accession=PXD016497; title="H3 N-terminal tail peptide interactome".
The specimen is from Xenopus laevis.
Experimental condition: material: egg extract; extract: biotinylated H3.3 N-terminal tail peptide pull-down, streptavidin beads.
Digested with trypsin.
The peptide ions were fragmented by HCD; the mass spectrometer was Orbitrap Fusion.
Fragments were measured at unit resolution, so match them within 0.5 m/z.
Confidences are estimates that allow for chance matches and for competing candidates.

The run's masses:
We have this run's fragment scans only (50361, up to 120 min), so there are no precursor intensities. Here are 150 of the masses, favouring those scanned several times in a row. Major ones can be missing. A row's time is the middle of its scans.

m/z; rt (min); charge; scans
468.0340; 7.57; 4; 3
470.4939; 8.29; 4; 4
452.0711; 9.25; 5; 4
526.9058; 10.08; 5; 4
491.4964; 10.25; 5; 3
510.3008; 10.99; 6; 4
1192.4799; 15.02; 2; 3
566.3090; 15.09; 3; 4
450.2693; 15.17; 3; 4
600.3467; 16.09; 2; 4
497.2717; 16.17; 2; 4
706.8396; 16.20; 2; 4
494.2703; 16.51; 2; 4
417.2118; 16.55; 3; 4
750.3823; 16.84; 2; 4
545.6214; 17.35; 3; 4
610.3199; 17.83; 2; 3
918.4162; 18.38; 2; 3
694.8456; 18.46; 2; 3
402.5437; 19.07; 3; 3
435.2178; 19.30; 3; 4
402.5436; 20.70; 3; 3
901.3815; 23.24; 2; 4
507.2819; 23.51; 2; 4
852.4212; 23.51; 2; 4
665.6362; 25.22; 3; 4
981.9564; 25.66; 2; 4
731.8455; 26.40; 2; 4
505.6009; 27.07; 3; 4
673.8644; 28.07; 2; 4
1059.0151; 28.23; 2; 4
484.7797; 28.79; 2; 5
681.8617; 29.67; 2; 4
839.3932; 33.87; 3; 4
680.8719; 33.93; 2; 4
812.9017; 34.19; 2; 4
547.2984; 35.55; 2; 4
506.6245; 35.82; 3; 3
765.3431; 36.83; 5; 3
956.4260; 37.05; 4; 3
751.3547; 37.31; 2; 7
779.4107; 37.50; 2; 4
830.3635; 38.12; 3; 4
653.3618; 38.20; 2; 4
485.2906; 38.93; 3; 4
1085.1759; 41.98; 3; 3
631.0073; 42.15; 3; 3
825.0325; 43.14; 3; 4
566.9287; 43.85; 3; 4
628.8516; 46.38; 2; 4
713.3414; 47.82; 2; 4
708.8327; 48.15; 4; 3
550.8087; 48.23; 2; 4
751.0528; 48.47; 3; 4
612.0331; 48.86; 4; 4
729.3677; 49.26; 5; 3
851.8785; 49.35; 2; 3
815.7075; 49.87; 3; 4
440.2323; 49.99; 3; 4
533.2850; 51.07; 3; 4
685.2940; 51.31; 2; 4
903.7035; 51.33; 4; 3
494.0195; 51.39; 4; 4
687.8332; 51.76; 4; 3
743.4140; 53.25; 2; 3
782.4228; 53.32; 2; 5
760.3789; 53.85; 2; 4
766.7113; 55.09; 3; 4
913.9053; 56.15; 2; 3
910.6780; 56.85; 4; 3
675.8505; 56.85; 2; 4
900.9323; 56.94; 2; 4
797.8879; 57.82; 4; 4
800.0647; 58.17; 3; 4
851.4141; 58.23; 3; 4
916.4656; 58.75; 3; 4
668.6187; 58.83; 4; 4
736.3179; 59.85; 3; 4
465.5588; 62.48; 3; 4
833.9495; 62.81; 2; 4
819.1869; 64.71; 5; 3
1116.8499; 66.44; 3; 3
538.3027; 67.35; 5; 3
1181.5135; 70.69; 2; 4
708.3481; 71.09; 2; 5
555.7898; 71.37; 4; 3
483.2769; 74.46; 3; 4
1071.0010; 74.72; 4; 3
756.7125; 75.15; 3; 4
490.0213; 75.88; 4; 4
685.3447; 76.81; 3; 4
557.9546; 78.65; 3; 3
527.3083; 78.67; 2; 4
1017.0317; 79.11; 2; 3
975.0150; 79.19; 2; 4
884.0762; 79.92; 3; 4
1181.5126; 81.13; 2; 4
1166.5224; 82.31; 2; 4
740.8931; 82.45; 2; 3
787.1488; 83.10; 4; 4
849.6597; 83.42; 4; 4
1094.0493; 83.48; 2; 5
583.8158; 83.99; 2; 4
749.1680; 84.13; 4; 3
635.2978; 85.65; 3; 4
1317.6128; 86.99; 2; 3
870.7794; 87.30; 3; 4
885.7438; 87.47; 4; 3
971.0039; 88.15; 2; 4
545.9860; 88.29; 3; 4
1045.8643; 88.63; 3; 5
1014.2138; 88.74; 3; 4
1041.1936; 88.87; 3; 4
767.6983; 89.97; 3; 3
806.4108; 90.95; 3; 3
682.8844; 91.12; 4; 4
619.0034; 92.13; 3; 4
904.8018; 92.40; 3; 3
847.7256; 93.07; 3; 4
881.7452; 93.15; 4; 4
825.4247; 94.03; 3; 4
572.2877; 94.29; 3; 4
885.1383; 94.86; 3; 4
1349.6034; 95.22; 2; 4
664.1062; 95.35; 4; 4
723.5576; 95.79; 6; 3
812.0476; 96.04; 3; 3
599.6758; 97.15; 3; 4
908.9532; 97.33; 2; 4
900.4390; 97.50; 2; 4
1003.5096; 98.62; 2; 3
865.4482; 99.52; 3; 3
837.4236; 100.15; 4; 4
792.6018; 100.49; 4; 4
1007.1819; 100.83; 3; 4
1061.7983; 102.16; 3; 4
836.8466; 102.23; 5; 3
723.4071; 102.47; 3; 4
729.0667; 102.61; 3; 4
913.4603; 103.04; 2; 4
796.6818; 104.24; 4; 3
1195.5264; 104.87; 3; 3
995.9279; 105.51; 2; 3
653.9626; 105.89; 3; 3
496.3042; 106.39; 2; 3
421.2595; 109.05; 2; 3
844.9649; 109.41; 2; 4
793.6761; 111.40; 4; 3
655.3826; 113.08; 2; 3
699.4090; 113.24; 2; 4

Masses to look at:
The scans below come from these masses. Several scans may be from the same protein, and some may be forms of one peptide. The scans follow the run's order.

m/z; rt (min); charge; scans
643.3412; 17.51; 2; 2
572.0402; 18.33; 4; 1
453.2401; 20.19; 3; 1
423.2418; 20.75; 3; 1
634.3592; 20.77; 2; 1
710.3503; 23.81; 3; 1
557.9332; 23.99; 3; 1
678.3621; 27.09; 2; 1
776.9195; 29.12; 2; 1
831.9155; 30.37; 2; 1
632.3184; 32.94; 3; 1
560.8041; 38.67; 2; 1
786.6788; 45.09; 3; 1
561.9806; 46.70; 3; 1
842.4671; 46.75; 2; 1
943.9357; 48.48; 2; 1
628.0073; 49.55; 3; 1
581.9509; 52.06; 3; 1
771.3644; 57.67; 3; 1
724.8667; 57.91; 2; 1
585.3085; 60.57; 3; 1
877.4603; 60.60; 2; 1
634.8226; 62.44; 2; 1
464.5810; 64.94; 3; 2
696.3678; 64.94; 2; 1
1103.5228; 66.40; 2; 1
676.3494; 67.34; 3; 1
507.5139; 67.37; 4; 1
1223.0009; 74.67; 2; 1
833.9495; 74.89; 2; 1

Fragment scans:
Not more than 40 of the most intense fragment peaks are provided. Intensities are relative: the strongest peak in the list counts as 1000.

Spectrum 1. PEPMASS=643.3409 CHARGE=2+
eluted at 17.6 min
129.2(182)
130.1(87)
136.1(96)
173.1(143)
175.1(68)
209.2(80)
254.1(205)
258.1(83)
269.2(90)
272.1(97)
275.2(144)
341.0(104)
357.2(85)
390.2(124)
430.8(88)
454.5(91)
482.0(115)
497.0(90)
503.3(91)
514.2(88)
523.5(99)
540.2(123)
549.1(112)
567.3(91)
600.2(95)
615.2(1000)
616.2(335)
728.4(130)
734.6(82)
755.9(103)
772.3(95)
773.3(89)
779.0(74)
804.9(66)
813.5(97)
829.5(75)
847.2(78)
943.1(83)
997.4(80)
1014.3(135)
Peak annotations:
m/z 173.1: b2
m/z 254.1: b3-H2O
m/z 258.1: y2-NH3
m/z 272.1: b3
m/z 275.2: y2
m/z 390.2: y3
m/z 540.2: b6-H2O
m/z 615.2: y5
m/z 616.2: y5 iso1
m/z 728.4: y6
m/z 829.5: y7
m/z 997.4: y9-NH3
m/z 1014.3: y9
First choice: ATVANTIPQDQK, probability 99%

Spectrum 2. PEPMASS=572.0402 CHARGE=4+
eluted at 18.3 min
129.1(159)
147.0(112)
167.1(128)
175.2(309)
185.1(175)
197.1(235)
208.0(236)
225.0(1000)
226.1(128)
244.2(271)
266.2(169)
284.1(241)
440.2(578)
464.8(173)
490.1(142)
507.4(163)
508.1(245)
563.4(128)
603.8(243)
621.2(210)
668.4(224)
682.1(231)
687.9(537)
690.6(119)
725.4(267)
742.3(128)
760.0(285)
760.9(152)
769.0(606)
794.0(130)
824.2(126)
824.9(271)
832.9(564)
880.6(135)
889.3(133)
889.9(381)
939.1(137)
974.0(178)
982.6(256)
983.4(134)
Peak annotations:
m/z 175.2: y1
m/z 197.1: a2
m/z 225.0: b2
m/z 490.1: b5-H2O
m/z 508.1: b5
m/z 603.8: y9^2
m/z 621.2: b6
m/z 668.4: y10^2
m/z 687.9: y17^3
m/z 725.4: y11^2
m/z 760.0: y12-H2O^2
m/z 769.0: y12^2
m/z 832.9: y13^2
m/z 880.6: y14-H2O^2
m/z 889.9: y14^2
m/z 939.1: y15^2
m/z 982.6: y16^2
First choice: SHPSVIQSNESEEVRQFRR, probability 99%

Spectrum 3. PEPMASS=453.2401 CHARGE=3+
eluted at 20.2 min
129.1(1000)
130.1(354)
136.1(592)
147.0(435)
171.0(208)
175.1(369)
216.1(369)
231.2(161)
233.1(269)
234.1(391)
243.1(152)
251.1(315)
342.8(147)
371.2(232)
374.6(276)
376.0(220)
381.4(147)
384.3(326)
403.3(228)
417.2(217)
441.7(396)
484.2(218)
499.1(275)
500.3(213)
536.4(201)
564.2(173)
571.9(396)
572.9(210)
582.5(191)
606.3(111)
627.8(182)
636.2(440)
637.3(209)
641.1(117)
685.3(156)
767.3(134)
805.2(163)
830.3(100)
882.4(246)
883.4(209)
Peak annotations:
m/z 129.1: y1-H2O
m/z 147.0: y1
m/z 216.1: b2
m/z 384.3: y6^2
m/z 441.7: y7^2
m/z 499.1: y4 or b8-H2O^2
m/z 571.9: y9^2
m/z 606.3: b10^2
m/z 636.2: y10^2 or y5
m/z 767.3: y6
m/z 882.4: y7
First choice: SQFLDMHRPVK, probability 99%

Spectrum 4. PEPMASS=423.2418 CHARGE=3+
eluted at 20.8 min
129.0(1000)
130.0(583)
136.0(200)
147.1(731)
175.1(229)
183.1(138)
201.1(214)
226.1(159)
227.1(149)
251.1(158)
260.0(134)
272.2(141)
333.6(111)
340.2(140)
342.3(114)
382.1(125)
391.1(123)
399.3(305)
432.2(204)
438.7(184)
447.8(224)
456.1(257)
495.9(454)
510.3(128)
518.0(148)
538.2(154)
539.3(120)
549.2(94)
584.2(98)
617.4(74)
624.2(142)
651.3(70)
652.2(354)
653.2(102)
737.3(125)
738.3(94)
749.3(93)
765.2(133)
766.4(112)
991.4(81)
Peak annotations:
m/z 129.0: y1-H2O
m/z 147.1: y1
m/z 226.1: b2-H2O
m/z 260.0: y2
m/z 333.6: b6-H2O^2
m/z 340.2: b3-NH3
m/z 391.1: b7^2 or y7-NH3^2
m/z 399.3: y7^2
m/z 438.7: b8-H2O^2
m/z 447.8: b8^2
m/z 456.1: y8^2
m/z 495.9: b9-H2O^2
m/z 510.3: b5-H2O
m/z 584.2: y5
First choice: QDLNGRPLNIK, probability 99%

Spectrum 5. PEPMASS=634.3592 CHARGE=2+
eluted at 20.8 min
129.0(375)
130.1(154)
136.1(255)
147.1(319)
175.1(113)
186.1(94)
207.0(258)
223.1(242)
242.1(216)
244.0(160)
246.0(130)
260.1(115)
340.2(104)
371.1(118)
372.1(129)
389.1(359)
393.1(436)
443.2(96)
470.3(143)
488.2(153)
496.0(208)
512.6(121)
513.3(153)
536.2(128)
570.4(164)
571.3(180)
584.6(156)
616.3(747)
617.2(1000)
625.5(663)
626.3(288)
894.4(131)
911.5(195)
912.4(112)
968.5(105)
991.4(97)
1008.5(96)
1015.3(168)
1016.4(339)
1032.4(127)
Peak annotations:
m/z 129.0: y1-H2O
m/z 147.1: y1
m/z 242.1: y2-H2O
m/z 244.0: b2
m/z 260.1: y2
m/z 340.2: b3-NH3
m/z 443.2: a4
m/z 470.3: y4-NH3
m/z 513.3: y9^2
m/z 570.4: y10^2
m/z 625.5: prec-H2O^2
m/z 894.4: b8
m/z 911.5: y8
m/z 912.4: y8 iso1
m/z 991.4: b9-NH3
m/z 1008.5: b9
First choice: QDLNGRPLNIK, probability 99%

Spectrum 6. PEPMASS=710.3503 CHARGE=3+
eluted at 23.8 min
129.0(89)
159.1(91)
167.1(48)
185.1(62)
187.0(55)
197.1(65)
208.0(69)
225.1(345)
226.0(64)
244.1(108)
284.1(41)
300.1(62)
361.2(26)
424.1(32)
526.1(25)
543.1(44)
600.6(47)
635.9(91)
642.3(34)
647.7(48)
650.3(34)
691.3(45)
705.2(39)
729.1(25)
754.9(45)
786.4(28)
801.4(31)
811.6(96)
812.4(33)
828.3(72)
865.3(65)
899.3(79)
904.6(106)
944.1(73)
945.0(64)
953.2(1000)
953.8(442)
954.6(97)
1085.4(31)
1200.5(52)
Against scan 2, the neutral mass is about 156.10 Da lighter. Shared peaks include that scan's b2. Moved by the same mass, divided by the ion's charge: scan 2's y13^2 to 754.9 (y12^2 here), y14^2 to 811.6 (y13^2 here), y17^3 to 635.9 (y16^3 here).
Peak annotations:
m/z 197.1: a2
m/z 225.1: b2
m/z 635.9: y16^3
m/z 705.2: y5
m/z 754.9: y12^2
m/z 811.6: y13^2
m/z 904.6: y15^2 or b16^2
m/z 944.1: y16-H2O^2
m/z 953.2: y16^2
First choice: SHPSVIQSNESEEVRQFR, probability 99%

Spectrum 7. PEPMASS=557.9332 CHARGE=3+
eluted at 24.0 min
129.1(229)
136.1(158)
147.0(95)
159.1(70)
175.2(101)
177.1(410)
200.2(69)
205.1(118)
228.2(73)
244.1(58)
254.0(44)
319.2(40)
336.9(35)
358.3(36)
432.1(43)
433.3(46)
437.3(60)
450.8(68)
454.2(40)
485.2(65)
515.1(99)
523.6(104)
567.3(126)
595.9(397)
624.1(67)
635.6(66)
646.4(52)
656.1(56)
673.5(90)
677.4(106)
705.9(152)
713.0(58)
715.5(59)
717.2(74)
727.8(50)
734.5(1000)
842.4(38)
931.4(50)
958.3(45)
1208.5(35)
Peak annotations:
m/z 136.1: imm Y
m/z 175.2: y1
m/z 177.1: a2
m/z 205.1: b2
m/z 244.1: b3-H2O
m/z 319.2: b4
m/z 454.2: a5
m/z 523.6: y10^2
m/z 567.3: y11^2
m/z 595.9: y12^2
m/z 677.4: y6
m/z 705.9: y14^2
m/z 734.5: y7 or y15^2
m/z 1208.5: b14-H2O
First choice: GFGGYGSAQLGSGSRDR, probability 99%

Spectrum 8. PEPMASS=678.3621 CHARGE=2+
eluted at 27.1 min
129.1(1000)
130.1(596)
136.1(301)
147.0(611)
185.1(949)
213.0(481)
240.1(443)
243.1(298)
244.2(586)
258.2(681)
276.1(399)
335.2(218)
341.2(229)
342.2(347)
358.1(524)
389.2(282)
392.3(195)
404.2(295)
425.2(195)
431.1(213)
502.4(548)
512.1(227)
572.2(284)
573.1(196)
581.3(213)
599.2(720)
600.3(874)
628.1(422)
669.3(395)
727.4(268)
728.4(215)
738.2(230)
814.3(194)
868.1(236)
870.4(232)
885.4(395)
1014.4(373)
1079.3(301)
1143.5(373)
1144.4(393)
Peak annotations:
m/z 129.1: y1-H2O
m/z 147.0: y1
m/z 185.1: a2
m/z 213.0: b2
m/z 244.2: y2
m/z 341.2: y3-NH3
m/z 342.2: b3
m/z 358.1: y3
m/z 572.2: y5 or y10^2
m/z 669.3: prec-H2O^2
m/z 814.3: y7
m/z 885.4: y8
m/z 1014.4: y9
m/z 1143.5: y10
First choice: VLEEANQTINPK, probability 99%

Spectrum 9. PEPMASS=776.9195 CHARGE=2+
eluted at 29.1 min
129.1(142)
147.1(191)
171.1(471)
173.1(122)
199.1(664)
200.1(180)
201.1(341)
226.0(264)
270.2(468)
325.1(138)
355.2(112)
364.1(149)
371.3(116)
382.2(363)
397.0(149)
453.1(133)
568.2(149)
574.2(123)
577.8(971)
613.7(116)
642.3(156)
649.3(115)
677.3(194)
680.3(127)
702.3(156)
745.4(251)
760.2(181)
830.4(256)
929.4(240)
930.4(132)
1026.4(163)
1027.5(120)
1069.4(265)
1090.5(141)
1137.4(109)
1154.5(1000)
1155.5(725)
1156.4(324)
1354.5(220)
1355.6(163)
Peak annotations:
m/z 129.1: y1-H2O
m/z 147.1: y1
m/z 171.1: a2
m/z 199.1: b2
m/z 201.1: y2-NH3
m/z 270.2: b3
m/z 371.3: a4
m/z 574.2: y5
m/z 577.8: y10^2
m/z 642.3: y11^2
m/z 702.3: y6
m/z 830.4: y7
m/z 929.4: y8
m/z 930.4: y8 iso1
m/z 1154.5: y10
m/z 1155.5: y10 iso1
m/z 1354.5: y12
m/z 1355.6: y12 iso1
First choice: VVAEPQVQQVQEAK, probability 99%

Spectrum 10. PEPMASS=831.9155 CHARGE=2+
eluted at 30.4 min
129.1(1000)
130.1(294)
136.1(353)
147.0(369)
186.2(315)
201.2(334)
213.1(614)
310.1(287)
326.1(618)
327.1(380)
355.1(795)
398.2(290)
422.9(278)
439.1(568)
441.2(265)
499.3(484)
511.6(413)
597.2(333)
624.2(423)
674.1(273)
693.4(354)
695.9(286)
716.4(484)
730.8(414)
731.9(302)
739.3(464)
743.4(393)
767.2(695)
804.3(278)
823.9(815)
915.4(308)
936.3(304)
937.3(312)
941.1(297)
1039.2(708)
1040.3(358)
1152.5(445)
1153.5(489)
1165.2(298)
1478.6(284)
Peak annotations:
m/z 129.1: y1-H2O
m/z 136.1: imm Y
m/z 147.0: y1
m/z 186.2: b2
m/z 310.1: y2
m/z 398.2: b4
m/z 439.1: y3
m/z 624.2: b6
m/z 739.3: y12^2
m/z 1039.2: y8
m/z 1040.3: y8 iso1
m/z 1152.5: y9
First choice: GKPDIIVQEDEEYK, probability 99%

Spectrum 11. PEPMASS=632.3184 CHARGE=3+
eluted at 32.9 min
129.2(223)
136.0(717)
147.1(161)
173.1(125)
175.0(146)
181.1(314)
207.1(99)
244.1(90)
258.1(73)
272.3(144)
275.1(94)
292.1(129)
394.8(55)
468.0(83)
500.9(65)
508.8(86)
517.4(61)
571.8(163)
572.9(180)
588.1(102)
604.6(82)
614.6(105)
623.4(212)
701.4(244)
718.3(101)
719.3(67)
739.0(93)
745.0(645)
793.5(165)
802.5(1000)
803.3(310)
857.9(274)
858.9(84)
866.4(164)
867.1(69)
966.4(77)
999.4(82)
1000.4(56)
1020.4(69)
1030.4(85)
Peak annotations:
m/z 136.0: imm Y
m/z 175.0: y1
m/z 275.1: b2-NH3
m/z 292.1: b2
m/z 468.0: y12^3
m/z 508.8: y8^2
m/z 572.9: y9^2
m/z 623.4: y10^2 or b11^2
m/z 701.4: y12^2
m/z 745.0: y13^2
m/z 793.5: y14-H2O^2
m/z 802.5: y14^2
m/z 866.4: y15^2
First choice: YQDSGVTQPLRPYTNR, probability 99%

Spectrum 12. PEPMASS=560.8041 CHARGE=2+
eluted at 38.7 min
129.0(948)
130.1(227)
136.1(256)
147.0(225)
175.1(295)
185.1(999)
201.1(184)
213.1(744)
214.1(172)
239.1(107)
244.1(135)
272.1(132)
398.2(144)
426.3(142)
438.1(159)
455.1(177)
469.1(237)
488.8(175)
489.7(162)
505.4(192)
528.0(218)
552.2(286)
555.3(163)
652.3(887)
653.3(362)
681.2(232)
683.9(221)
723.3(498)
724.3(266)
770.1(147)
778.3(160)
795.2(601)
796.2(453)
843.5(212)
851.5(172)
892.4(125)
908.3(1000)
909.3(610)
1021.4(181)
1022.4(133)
Peak annotations:
m/z 129.0: y1-H2O
m/z 147.0: y1
m/z 185.1: a2
m/z 213.1: b2
m/z 398.2: y7^2
m/z 438.1: y4
m/z 455.1: y8^2
m/z 681.2: y6
m/z 778.3: y7-NH3
m/z 795.2: y7
m/z 908.3: y8
m/z 909.3: y8 iso1
m/z 1021.4: y9
m/z 1022.4: y9 iso1
First choice: VLLNENGFSK, probability 99%

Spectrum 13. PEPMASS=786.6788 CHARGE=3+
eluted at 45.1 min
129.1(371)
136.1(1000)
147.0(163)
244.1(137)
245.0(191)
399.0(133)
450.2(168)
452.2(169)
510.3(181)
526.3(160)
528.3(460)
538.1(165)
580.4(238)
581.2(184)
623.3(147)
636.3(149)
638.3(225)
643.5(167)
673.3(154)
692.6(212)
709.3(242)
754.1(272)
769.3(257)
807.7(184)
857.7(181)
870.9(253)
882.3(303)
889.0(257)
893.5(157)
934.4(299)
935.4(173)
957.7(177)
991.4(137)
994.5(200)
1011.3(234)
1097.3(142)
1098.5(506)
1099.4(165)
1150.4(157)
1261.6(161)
Peak annotations:
m/z 136.1: imm Y
m/z 244.1: y2-H2O
m/z 450.2: y4
m/z 580.4: b5
m/z 638.3: y6
m/z 709.3: b6
m/z 882.3: y8
m/z 934.4: b8
m/z 935.4: b8 iso1
m/z 1011.3: y9 or y17^2
m/z 1098.5: y10
m/z 1099.4: y10 iso1
m/z 1261.6: y11
First choice: TVHLEEPQYYSEEDTSGMSR, probability 90%

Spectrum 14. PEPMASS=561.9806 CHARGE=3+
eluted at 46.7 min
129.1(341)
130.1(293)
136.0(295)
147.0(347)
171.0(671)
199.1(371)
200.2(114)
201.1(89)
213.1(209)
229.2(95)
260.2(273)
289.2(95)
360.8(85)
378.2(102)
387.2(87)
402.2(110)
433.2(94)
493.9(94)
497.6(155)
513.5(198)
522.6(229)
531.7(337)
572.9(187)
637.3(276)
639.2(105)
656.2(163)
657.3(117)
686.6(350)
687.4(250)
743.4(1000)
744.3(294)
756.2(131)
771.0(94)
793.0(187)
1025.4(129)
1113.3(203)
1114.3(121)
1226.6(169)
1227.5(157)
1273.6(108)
Peak annotations:
m/z 129.1: y1-H2O
m/z 147.0: y1
m/z 171.0: a2
m/z 199.1: b2
m/z 260.2: y2
m/z 572.9: y10^2
m/z 637.3: y11^2 or b6-H2O
m/z 656.2: b12^2
m/z 686.6: y12^2
m/z 743.4: y13^2
m/z 793.0: y14^2
m/z 1273.6: y11
First choice: VVLVEDAGRNEELIK, probability 99%

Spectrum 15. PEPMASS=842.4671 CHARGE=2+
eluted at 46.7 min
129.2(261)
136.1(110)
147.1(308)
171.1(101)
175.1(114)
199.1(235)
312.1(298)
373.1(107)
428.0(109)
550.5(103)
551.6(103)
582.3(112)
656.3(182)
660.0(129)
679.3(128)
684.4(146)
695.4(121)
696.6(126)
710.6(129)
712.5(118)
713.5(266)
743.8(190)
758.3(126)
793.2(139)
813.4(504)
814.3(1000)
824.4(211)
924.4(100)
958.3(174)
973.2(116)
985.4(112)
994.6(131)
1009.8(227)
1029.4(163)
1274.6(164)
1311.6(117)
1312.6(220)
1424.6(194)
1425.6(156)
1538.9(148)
The same neutral mass as scan 14, in a different charge state and at about the same time. Recurring here: scan 14's b2, b12^2 and y1.
Peak annotations:
m/z 147.1: y1
m/z 171.1: a2
m/z 199.1: b2
m/z 312.1: b3
m/z 373.1: y3
m/z 656.3: b12^2
m/z 958.3: y8
m/z 1029.4: y9
m/z 1311.6: b12
m/z 1424.6: b13
m/z 1425.6: b13 iso1
First choice: VVLVEDAGRNEELIK, probability 99%

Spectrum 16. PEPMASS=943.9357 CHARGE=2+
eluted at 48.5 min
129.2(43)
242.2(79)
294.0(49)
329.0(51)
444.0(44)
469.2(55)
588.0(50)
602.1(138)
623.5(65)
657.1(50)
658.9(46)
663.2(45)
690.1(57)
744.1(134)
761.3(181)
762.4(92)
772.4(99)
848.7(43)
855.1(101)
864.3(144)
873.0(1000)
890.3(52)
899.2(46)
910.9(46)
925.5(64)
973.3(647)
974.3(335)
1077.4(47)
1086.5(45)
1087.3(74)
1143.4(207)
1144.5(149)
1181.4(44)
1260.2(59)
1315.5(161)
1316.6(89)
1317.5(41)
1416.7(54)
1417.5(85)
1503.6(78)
Peak annotations:
m/z 690.1: y6
m/z 744.1: b9
m/z 761.3: y7
m/z 762.4: y7 iso1
m/z 864.3: y18-H2O^2 or y18-NH3^2
m/z 873.0: y18^2
m/z 973.3: y9
m/z 974.3: y9 iso1
m/z 1086.5: y10
m/z 1143.4: y11
m/z 1144.5: y11 iso1
m/z 1315.5: y13
m/z 1316.6: y13 iso1
m/z 1416.7: y14
m/z 1503.6: y15
First choice: AAPGSSTGDGLPDAGTGNWR, probability 90%

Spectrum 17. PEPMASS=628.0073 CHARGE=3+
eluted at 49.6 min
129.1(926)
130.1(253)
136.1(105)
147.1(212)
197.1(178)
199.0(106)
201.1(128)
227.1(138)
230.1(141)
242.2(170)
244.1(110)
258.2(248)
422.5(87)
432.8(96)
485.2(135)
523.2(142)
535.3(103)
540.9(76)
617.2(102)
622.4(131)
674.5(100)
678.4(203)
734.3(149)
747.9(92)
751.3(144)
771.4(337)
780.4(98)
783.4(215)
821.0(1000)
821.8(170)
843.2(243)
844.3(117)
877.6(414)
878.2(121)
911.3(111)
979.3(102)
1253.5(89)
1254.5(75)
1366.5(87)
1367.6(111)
Peak annotations:
m/z 129.1: y1-H2O
m/z 136.1: imm Y
m/z 147.1: y1
m/z 242.2: b2
m/z 258.2: y2-NH3
m/z 535.3: y4
m/z 622.4: prec-H2O^3
m/z 674.5: b12^2
m/z 678.4: y11^2
m/z 747.9: b13^2
m/z 771.4: y13^2
m/z 821.0: y14^2
m/z 877.6: y15^2
First choice: KIVADSIRDEYGFLQK, probability 90%

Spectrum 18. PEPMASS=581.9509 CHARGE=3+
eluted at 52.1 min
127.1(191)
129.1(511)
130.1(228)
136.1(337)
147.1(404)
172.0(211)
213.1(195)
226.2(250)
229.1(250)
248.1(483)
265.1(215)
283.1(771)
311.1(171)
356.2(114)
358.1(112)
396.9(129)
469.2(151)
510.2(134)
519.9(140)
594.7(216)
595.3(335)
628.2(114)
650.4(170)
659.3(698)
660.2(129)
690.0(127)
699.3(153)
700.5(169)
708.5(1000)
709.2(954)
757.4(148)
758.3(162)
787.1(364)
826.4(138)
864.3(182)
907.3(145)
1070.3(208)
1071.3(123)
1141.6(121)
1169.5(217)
Peak annotations:
m/z 129.1: y1-H2O
m/z 136.1: imm Y
m/z 147.1: y1
m/z 172.0: b2
m/z 229.1: b3
m/z 248.1: y2
m/z 311.1: b4-NH3
m/z 396.9: y9^3
m/z 510.2: y4
m/z 595.3: y9^2
m/z 650.4: y10-H2O^2
m/z 659.3: y10^2
m/z 699.3: b12^2
m/z 708.5: y11^2
m/z 758.3: y12^2
m/z 787.1: y13^2
First choice: GNGVVEFRDMEYVTK, probability 99%

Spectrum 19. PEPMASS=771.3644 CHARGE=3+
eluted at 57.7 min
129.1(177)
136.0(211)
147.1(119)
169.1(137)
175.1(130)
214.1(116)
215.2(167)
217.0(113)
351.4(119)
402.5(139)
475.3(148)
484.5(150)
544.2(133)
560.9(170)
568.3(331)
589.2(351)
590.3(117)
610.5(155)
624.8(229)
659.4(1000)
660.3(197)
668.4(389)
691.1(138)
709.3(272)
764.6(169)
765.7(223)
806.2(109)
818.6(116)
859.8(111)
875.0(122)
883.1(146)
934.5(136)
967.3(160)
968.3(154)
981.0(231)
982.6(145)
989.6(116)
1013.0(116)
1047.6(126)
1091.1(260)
Peak annotations:
m/z 136.0: imm Y
m/z 484.5: b9^2
m/z 568.3: b11^2
m/z 624.8: b12^2
m/z 659.4: b13-H2O^2
m/z 668.4: b13^2
m/z 765.7: prec-H2O^3
m/z 875.0: b17^2
m/z 967.3: b9
m/z 981.0: b19-H2O^2
First choice: HSGNIGHTYPAISVVNTDDDLS, probability 90%

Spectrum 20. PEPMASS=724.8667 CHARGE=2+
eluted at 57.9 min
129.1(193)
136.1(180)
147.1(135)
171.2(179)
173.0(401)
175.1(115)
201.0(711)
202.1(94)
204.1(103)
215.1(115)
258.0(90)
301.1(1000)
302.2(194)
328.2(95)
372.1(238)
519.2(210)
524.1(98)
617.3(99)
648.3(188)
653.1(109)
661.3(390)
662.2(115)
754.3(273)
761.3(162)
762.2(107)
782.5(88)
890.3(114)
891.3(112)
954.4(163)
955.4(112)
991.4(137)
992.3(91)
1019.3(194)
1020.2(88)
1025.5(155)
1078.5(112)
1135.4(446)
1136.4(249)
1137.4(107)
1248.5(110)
Peak annotations:
m/z 129.1: y1-H2O
m/z 147.1: y1
m/z 173.0: a2
m/z 201.0: b2
m/z 204.1: y2
m/z 301.1: y3
m/z 372.1: y4
m/z 519.2: y5
m/z 648.3: y6
m/z 761.3: y7
m/z 890.3: y8
m/z 991.4: y9
m/z 992.3: y9 iso1
m/z 1078.5: y10
m/z 1135.4: y11
m/z 1136.4: y11 iso1
m/z 1248.5: y12
First choice: AEIGSTEIEFAPGK, probability 99%

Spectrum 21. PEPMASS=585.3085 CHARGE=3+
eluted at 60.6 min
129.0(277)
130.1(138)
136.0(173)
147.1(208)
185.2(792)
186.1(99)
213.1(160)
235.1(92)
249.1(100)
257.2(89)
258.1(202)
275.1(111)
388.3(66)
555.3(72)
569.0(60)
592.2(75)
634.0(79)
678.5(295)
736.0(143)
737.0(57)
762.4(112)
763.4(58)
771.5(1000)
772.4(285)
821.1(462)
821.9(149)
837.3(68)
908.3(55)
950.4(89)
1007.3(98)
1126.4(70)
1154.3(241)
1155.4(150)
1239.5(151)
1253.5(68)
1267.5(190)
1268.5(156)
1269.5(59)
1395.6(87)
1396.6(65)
Against scan 17, this peptide measures about 128.10 Da lighter. The peaks in common include scan 17's y1, y11^2, y13^2 and y14^2.
Peak annotations:
m/z 129.0: y1-H2O
m/z 136.0: imm Y
m/z 147.1: y1
m/z 185.2: a2
m/z 213.1: b2
m/z 258.1: y2-NH3
m/z 275.1: y2
m/z 388.3: y3
m/z 592.2: y5
m/z 678.5: y11^2
m/z 736.0: y12^2
m/z 762.4: y13-H2O^2
m/z 771.5: y13^2
m/z 821.1: y14^2
First choice: IVADSIRDEYGFLQK, probability 99%

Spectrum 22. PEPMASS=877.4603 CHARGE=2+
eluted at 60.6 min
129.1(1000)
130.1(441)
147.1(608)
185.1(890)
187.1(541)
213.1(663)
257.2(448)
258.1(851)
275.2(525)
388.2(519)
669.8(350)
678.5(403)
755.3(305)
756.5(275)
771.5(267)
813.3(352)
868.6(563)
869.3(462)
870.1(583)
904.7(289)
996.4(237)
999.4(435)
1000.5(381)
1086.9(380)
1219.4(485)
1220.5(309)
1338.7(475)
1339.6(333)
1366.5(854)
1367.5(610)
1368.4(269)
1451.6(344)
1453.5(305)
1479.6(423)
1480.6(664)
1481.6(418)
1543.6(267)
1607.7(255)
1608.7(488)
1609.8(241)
The same neutral mass as scan 21, at another charge and at about the same time. Recurring here: scan 21's b2, y1, y2, y3, y11^2 and y13^2.
Peak annotations:
m/z 147.1: y1
m/z 185.1: a2
m/z 213.1: b2
m/z 257.2: y2-H2O
m/z 275.2: y2
m/z 388.2: y3
m/z 678.5: y11^2
m/z 755.3: y6 or b7
m/z 771.5: y13^2
m/z 868.6: prec-H2O^2
m/z 999.4: y8
m/z 1219.4: b11
m/z 1220.5: b11 iso1
m/z 1366.5: b12
m/z 1367.5: b12 iso1
m/z 1479.6: b13
m/z 1607.7: b14
First choice: IVADSIRDEYGFLQK, probability 99%

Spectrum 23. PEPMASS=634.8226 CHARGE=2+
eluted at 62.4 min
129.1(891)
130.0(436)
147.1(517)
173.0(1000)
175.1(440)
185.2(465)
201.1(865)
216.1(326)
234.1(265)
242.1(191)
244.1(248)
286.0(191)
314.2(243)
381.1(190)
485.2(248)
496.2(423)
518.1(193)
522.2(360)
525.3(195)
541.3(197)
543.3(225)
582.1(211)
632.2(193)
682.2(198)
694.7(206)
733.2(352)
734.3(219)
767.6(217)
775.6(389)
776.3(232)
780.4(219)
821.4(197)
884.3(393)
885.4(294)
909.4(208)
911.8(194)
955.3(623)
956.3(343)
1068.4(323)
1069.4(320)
Peak annotations:
m/z 129.1: y1-H2O
m/z 147.1: y1
m/z 173.0: a2
m/z 201.1: b2
m/z 216.1: y2-H2O
m/z 234.1: y2
m/z 314.2: b3
m/z 496.2: y4
m/z 682.2: y6
m/z 884.3: y8
m/z 955.3: y9
m/z 956.3: y9 iso1
m/z 1068.4: y10
First choice: SLLADSSVFDSK, probability 99%

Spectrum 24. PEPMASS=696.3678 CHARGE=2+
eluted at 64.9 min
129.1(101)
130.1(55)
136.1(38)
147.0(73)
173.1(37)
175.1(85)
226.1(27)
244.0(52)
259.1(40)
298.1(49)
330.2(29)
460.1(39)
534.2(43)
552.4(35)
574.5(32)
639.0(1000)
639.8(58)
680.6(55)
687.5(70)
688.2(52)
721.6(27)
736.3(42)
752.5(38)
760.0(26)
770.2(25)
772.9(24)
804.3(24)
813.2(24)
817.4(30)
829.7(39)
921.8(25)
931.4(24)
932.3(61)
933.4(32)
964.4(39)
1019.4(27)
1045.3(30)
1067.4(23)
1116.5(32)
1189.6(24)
Peak annotations:
m/z 175.1: y1
m/z 244.0: a3
m/z 259.1: y2-NH3
m/z 460.1: y4
m/z 639.0: y11^2
m/z 736.3: y6
m/z 817.4: y7-H2O
m/z 932.3: b8
m/z 933.4: b8 iso1
m/z 964.4: y8
m/z 1045.3: b9
m/z 1116.5: b10
m/z 1189.6: a11
First choice: DGVREVFELATR, probability 99%

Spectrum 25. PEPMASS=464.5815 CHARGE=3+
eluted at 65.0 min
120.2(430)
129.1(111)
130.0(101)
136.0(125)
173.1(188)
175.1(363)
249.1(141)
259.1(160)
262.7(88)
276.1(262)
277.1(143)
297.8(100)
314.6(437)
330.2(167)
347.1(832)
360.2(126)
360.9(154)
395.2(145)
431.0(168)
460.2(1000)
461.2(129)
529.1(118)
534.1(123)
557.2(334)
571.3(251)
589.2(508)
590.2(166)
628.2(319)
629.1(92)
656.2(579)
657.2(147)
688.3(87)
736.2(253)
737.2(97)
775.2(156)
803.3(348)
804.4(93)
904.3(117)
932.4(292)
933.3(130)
Same neutral mass as scan 24, at another charge and at about the same time. The peaks in common include that scan's b8, y1, y4 and y6.
Peak annotations:
m/z 120.2: imm F
m/z 173.1: b2
m/z 175.1: y1
m/z 259.1: y2-NH3
m/z 276.1: y2
m/z 347.1: y3
m/z 460.2: y4
m/z 461.2: y4 iso1
m/z 557.2: b5
m/z 571.3: y5-H2O
m/z 589.2: y5
m/z 590.2: y5 iso1
m/z 656.2: b6
m/z 657.2: b6 iso1
m/z 736.2: y6
m/z 737.2: y6 iso1
m/z 803.3: b7
m/z 804.4: b7 iso1
m/z 932.4: b8
m/z 933.3: b8 iso1
First choice: DGVREVFELATR, probability 99%

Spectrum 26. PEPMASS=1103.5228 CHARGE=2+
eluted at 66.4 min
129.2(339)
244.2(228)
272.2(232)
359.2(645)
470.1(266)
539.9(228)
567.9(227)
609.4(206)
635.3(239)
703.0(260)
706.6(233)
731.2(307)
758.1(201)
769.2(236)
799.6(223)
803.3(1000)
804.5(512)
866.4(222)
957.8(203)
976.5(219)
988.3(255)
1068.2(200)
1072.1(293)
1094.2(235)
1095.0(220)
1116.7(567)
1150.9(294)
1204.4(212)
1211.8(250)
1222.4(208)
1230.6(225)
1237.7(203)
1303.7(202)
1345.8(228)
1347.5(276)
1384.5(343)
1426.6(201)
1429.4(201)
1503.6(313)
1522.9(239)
Peak annotations:
m/z 272.2: y2
m/z 359.2: y3 or b3
m/z 635.3: y5
m/z 706.6: y6
m/z 803.3: y7
m/z 804.5: y7 iso1
m/z 976.5: b8
m/z 988.3: y9
m/z 1116.7: y10
m/z 1230.6: y11
m/z 1503.6: y13
First choice: MNLSEQSWNQGQPAYISPR, probability 99%

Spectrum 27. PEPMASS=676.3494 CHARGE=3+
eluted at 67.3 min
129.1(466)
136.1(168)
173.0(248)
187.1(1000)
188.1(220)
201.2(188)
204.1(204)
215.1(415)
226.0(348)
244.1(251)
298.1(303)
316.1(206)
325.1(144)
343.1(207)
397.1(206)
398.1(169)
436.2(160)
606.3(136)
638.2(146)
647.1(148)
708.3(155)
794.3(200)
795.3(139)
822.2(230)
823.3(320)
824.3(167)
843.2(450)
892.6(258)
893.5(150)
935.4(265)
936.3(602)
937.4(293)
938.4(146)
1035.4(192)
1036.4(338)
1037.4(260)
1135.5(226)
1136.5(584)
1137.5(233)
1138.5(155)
Peak annotations:
m/z 129.1: y1-H2O
m/z 136.1: imm Y
m/z 187.1: y2-NH3
m/z 204.1: y2
m/z 226.0: b2-H2O
m/z 244.1: b2
m/z 316.1: y3-NH3
m/z 325.1: b3-H2O
m/z 343.1: b3
m/z 638.2: y17^3
m/z 647.1: y6
m/z 794.3: y7
m/z 843.2: y15^2
m/z 892.6: y16^2 or b8
m/z 1036.4: y9
m/z 1037.4: y9 iso1
m/z 1135.5: y10
First choice: DKVGEVTYVELFKDAEGK, probability 90%

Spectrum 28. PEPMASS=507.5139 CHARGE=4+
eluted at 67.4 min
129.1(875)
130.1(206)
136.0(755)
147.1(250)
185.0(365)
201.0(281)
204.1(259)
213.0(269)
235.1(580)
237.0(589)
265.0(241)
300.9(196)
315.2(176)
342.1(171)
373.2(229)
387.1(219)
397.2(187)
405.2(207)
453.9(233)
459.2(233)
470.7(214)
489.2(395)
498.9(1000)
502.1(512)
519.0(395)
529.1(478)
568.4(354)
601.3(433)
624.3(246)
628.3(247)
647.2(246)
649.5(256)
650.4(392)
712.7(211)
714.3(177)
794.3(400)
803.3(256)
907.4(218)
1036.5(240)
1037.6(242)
The same neutral mass as scan 27, at another charge and at about the same time. Recurring here: that scan's y2, y6, y7 and y9.
Peak annotations:
m/z 129.1: y1-H2O
m/z 136.0: imm Y
m/z 147.1: y1
m/z 201.0: b4^2
m/z 204.1: y2
m/z 265.0: b5^2
m/z 387.1: y4-NH3
m/z 519.0: y5 or y9^2
m/z 529.1: b5
m/z 568.4: y10^2
m/z 628.3: b6
m/z 647.2: y6
m/z 794.3: y7
m/z 803.3: b14-H2O^2
m/z 907.4: y8
m/z 1036.5: y9
First choice: DKVGEVTYVELFKDAEGK, probability 99%

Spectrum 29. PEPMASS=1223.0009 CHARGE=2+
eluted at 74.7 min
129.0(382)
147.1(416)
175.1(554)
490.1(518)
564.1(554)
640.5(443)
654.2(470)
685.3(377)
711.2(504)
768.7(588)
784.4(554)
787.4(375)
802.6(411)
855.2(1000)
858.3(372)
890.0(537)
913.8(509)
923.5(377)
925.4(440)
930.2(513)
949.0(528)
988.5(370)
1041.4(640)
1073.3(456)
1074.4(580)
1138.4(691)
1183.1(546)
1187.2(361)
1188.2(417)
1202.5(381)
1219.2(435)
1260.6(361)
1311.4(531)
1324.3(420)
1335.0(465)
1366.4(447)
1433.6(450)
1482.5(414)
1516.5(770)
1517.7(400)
Peak annotations:
m/z 175.1: y1
m/z 564.1: y5
m/z 711.2: y6 or b8
m/z 855.2: y8
m/z 1073.3: y10
m/z 1187.2: y11
m/z 1516.5: y14
First choice: MGGSGYGTSMESINSMSGFSGMNR, probability 90%

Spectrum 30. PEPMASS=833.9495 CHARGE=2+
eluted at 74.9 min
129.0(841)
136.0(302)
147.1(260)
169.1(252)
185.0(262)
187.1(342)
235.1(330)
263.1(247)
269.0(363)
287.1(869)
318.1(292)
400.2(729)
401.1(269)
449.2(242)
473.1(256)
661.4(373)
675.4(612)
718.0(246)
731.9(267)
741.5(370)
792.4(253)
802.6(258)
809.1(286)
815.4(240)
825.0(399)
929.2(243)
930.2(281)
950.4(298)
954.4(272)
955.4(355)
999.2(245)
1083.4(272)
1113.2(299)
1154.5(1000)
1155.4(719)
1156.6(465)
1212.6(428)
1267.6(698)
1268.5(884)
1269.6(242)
Peak annotations:
m/z 187.1: y1-H2O
m/z 269.0: b3-H2O
m/z 287.1: b3
m/z 318.1: y2
m/z 400.2: b4
m/z 401.1: b4 iso1
m/z 675.4: b12^2
m/z 731.9: b13^2
m/z 825.0: prec-H2O^2
m/z 954.4: y7
m/z 1083.4: y8
m/z 1154.5: y9
m/z 1155.4: y9 iso1
m/z 1212.6: b11
m/z 1267.6: y10
First choice: ASQIIAEIRETHLW, probability 99%

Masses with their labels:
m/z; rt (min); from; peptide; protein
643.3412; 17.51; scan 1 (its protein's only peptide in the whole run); ATVANTIPQDQK; n4bp1 (rests on one peptide)
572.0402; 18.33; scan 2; SHPSVIQSNESEEVRQFRR; capns2.S
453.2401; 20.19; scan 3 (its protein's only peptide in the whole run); SQFLDMHRPVK; tgs1.L (rests on one peptide)
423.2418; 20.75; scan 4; QDLNGRPLNIK; myef2.L
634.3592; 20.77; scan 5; QDLNGRPLNIK; myef2.L
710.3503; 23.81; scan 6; SHPSVIQSNESEEVRQFR; capns2.S
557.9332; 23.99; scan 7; GFGGYGSAQLGSGSRDR; a variant or close relative of myef2.L
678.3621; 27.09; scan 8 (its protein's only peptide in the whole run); VLEEANQTINPK; ddx17.L (rests on one peptide)
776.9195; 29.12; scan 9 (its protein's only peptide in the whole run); VVAEPQVQQVQEAK; larp4b.L (rests on one peptide)
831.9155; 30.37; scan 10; GKPDIIVQEDEEYK; acat1-a (or a close relative)
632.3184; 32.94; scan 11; YQDSGVTQPLRPYTNR; casc3.S
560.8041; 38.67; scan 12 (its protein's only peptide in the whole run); VLLNENGFSK; rif1.S (rests on one peptide)
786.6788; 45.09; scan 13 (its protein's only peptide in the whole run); TVHLEEPQYYSEEDTSGMSR; rpap1.L (rests on one peptide)
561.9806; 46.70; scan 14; VVLVEDAGRNEELIK; Protein ECT2 (A0A974CSK9)
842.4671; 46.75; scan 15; VVLVEDAGRNEELIK; Protein ECT2 (A0A974CSK9)
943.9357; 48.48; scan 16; AAPGSSTGDGLPDAGTGNWR; dnm1l.L
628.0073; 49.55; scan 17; KIVADSIRDEYGFLQK; dnm1l.L
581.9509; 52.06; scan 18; GNGVVEFRDMEYVTK; myef2.L
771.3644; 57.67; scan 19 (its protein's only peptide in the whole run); HSGNIGHTYPAISVVNTDDDLS; vldlr.L (rests on one peptide)
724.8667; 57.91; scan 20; AEIGSTEIEFAPGK; RNA 3'-terminal phosphate cyclase (A0A974D507)
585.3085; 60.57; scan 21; IVADSIRDEYGFLQK; dnm1l.L
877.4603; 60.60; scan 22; IVADSIRDEYGFLQK; dnm1l.L
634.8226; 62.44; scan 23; SLLADSSVFDSK; Protein ECT2 (A0A974CSK9)
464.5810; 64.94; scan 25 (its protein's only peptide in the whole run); DGVREVFELATR; rhoa.L (rests on one peptide)
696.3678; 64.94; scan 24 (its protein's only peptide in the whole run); DGVREVFELATR; rhoa.L (rests on one peptide)
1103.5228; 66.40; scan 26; MNLSEQSWNQGQPAYISPR; casc3.S
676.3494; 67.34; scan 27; DKVGEVTYVELFKDAEGK; myef2.L
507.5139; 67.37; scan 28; DKVGEVTYVELFKDAEGK; myef2.L
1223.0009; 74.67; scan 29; MGGSGYGTSMESINSMSGFSGMNR; myef2.L
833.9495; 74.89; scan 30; ASQIIAEIRETHLW; dnm1l.L

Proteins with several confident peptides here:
- Scans 2 and 6: 2 peptides of EF-hand domain-containing protein (capns2.S, A0A974H526). These scans cover residues 54-72 of its 237 residues.
- Scans 4, 5, 7, 18, 27, 28 and 29: 5 peptides of MGC131089 protein (myef2.L, Q32NK0) or of its close relatives.
- Scans 11 and 26: 2 peptides of Protein CASC3 (casc3.S, A0A8J1LVW0). These scans cover residues 275-290 and 456-474 of its 694 residues.
- Scans 14, 15 and 23: 2 peptides of Protein ECT2 (XELAEV_18029701mg, A0A974CSK9). These scans cover residues 15-26 and 53-67 of its 987 residues.
- Scans 16, 17, 21, 22 and 30: 4 peptides of Dynamin-1-like protein (dnm1l.L, A0A8J1MGP2). These scans cover residues 269-284, 570-589 and 721-734 of its 734 residues.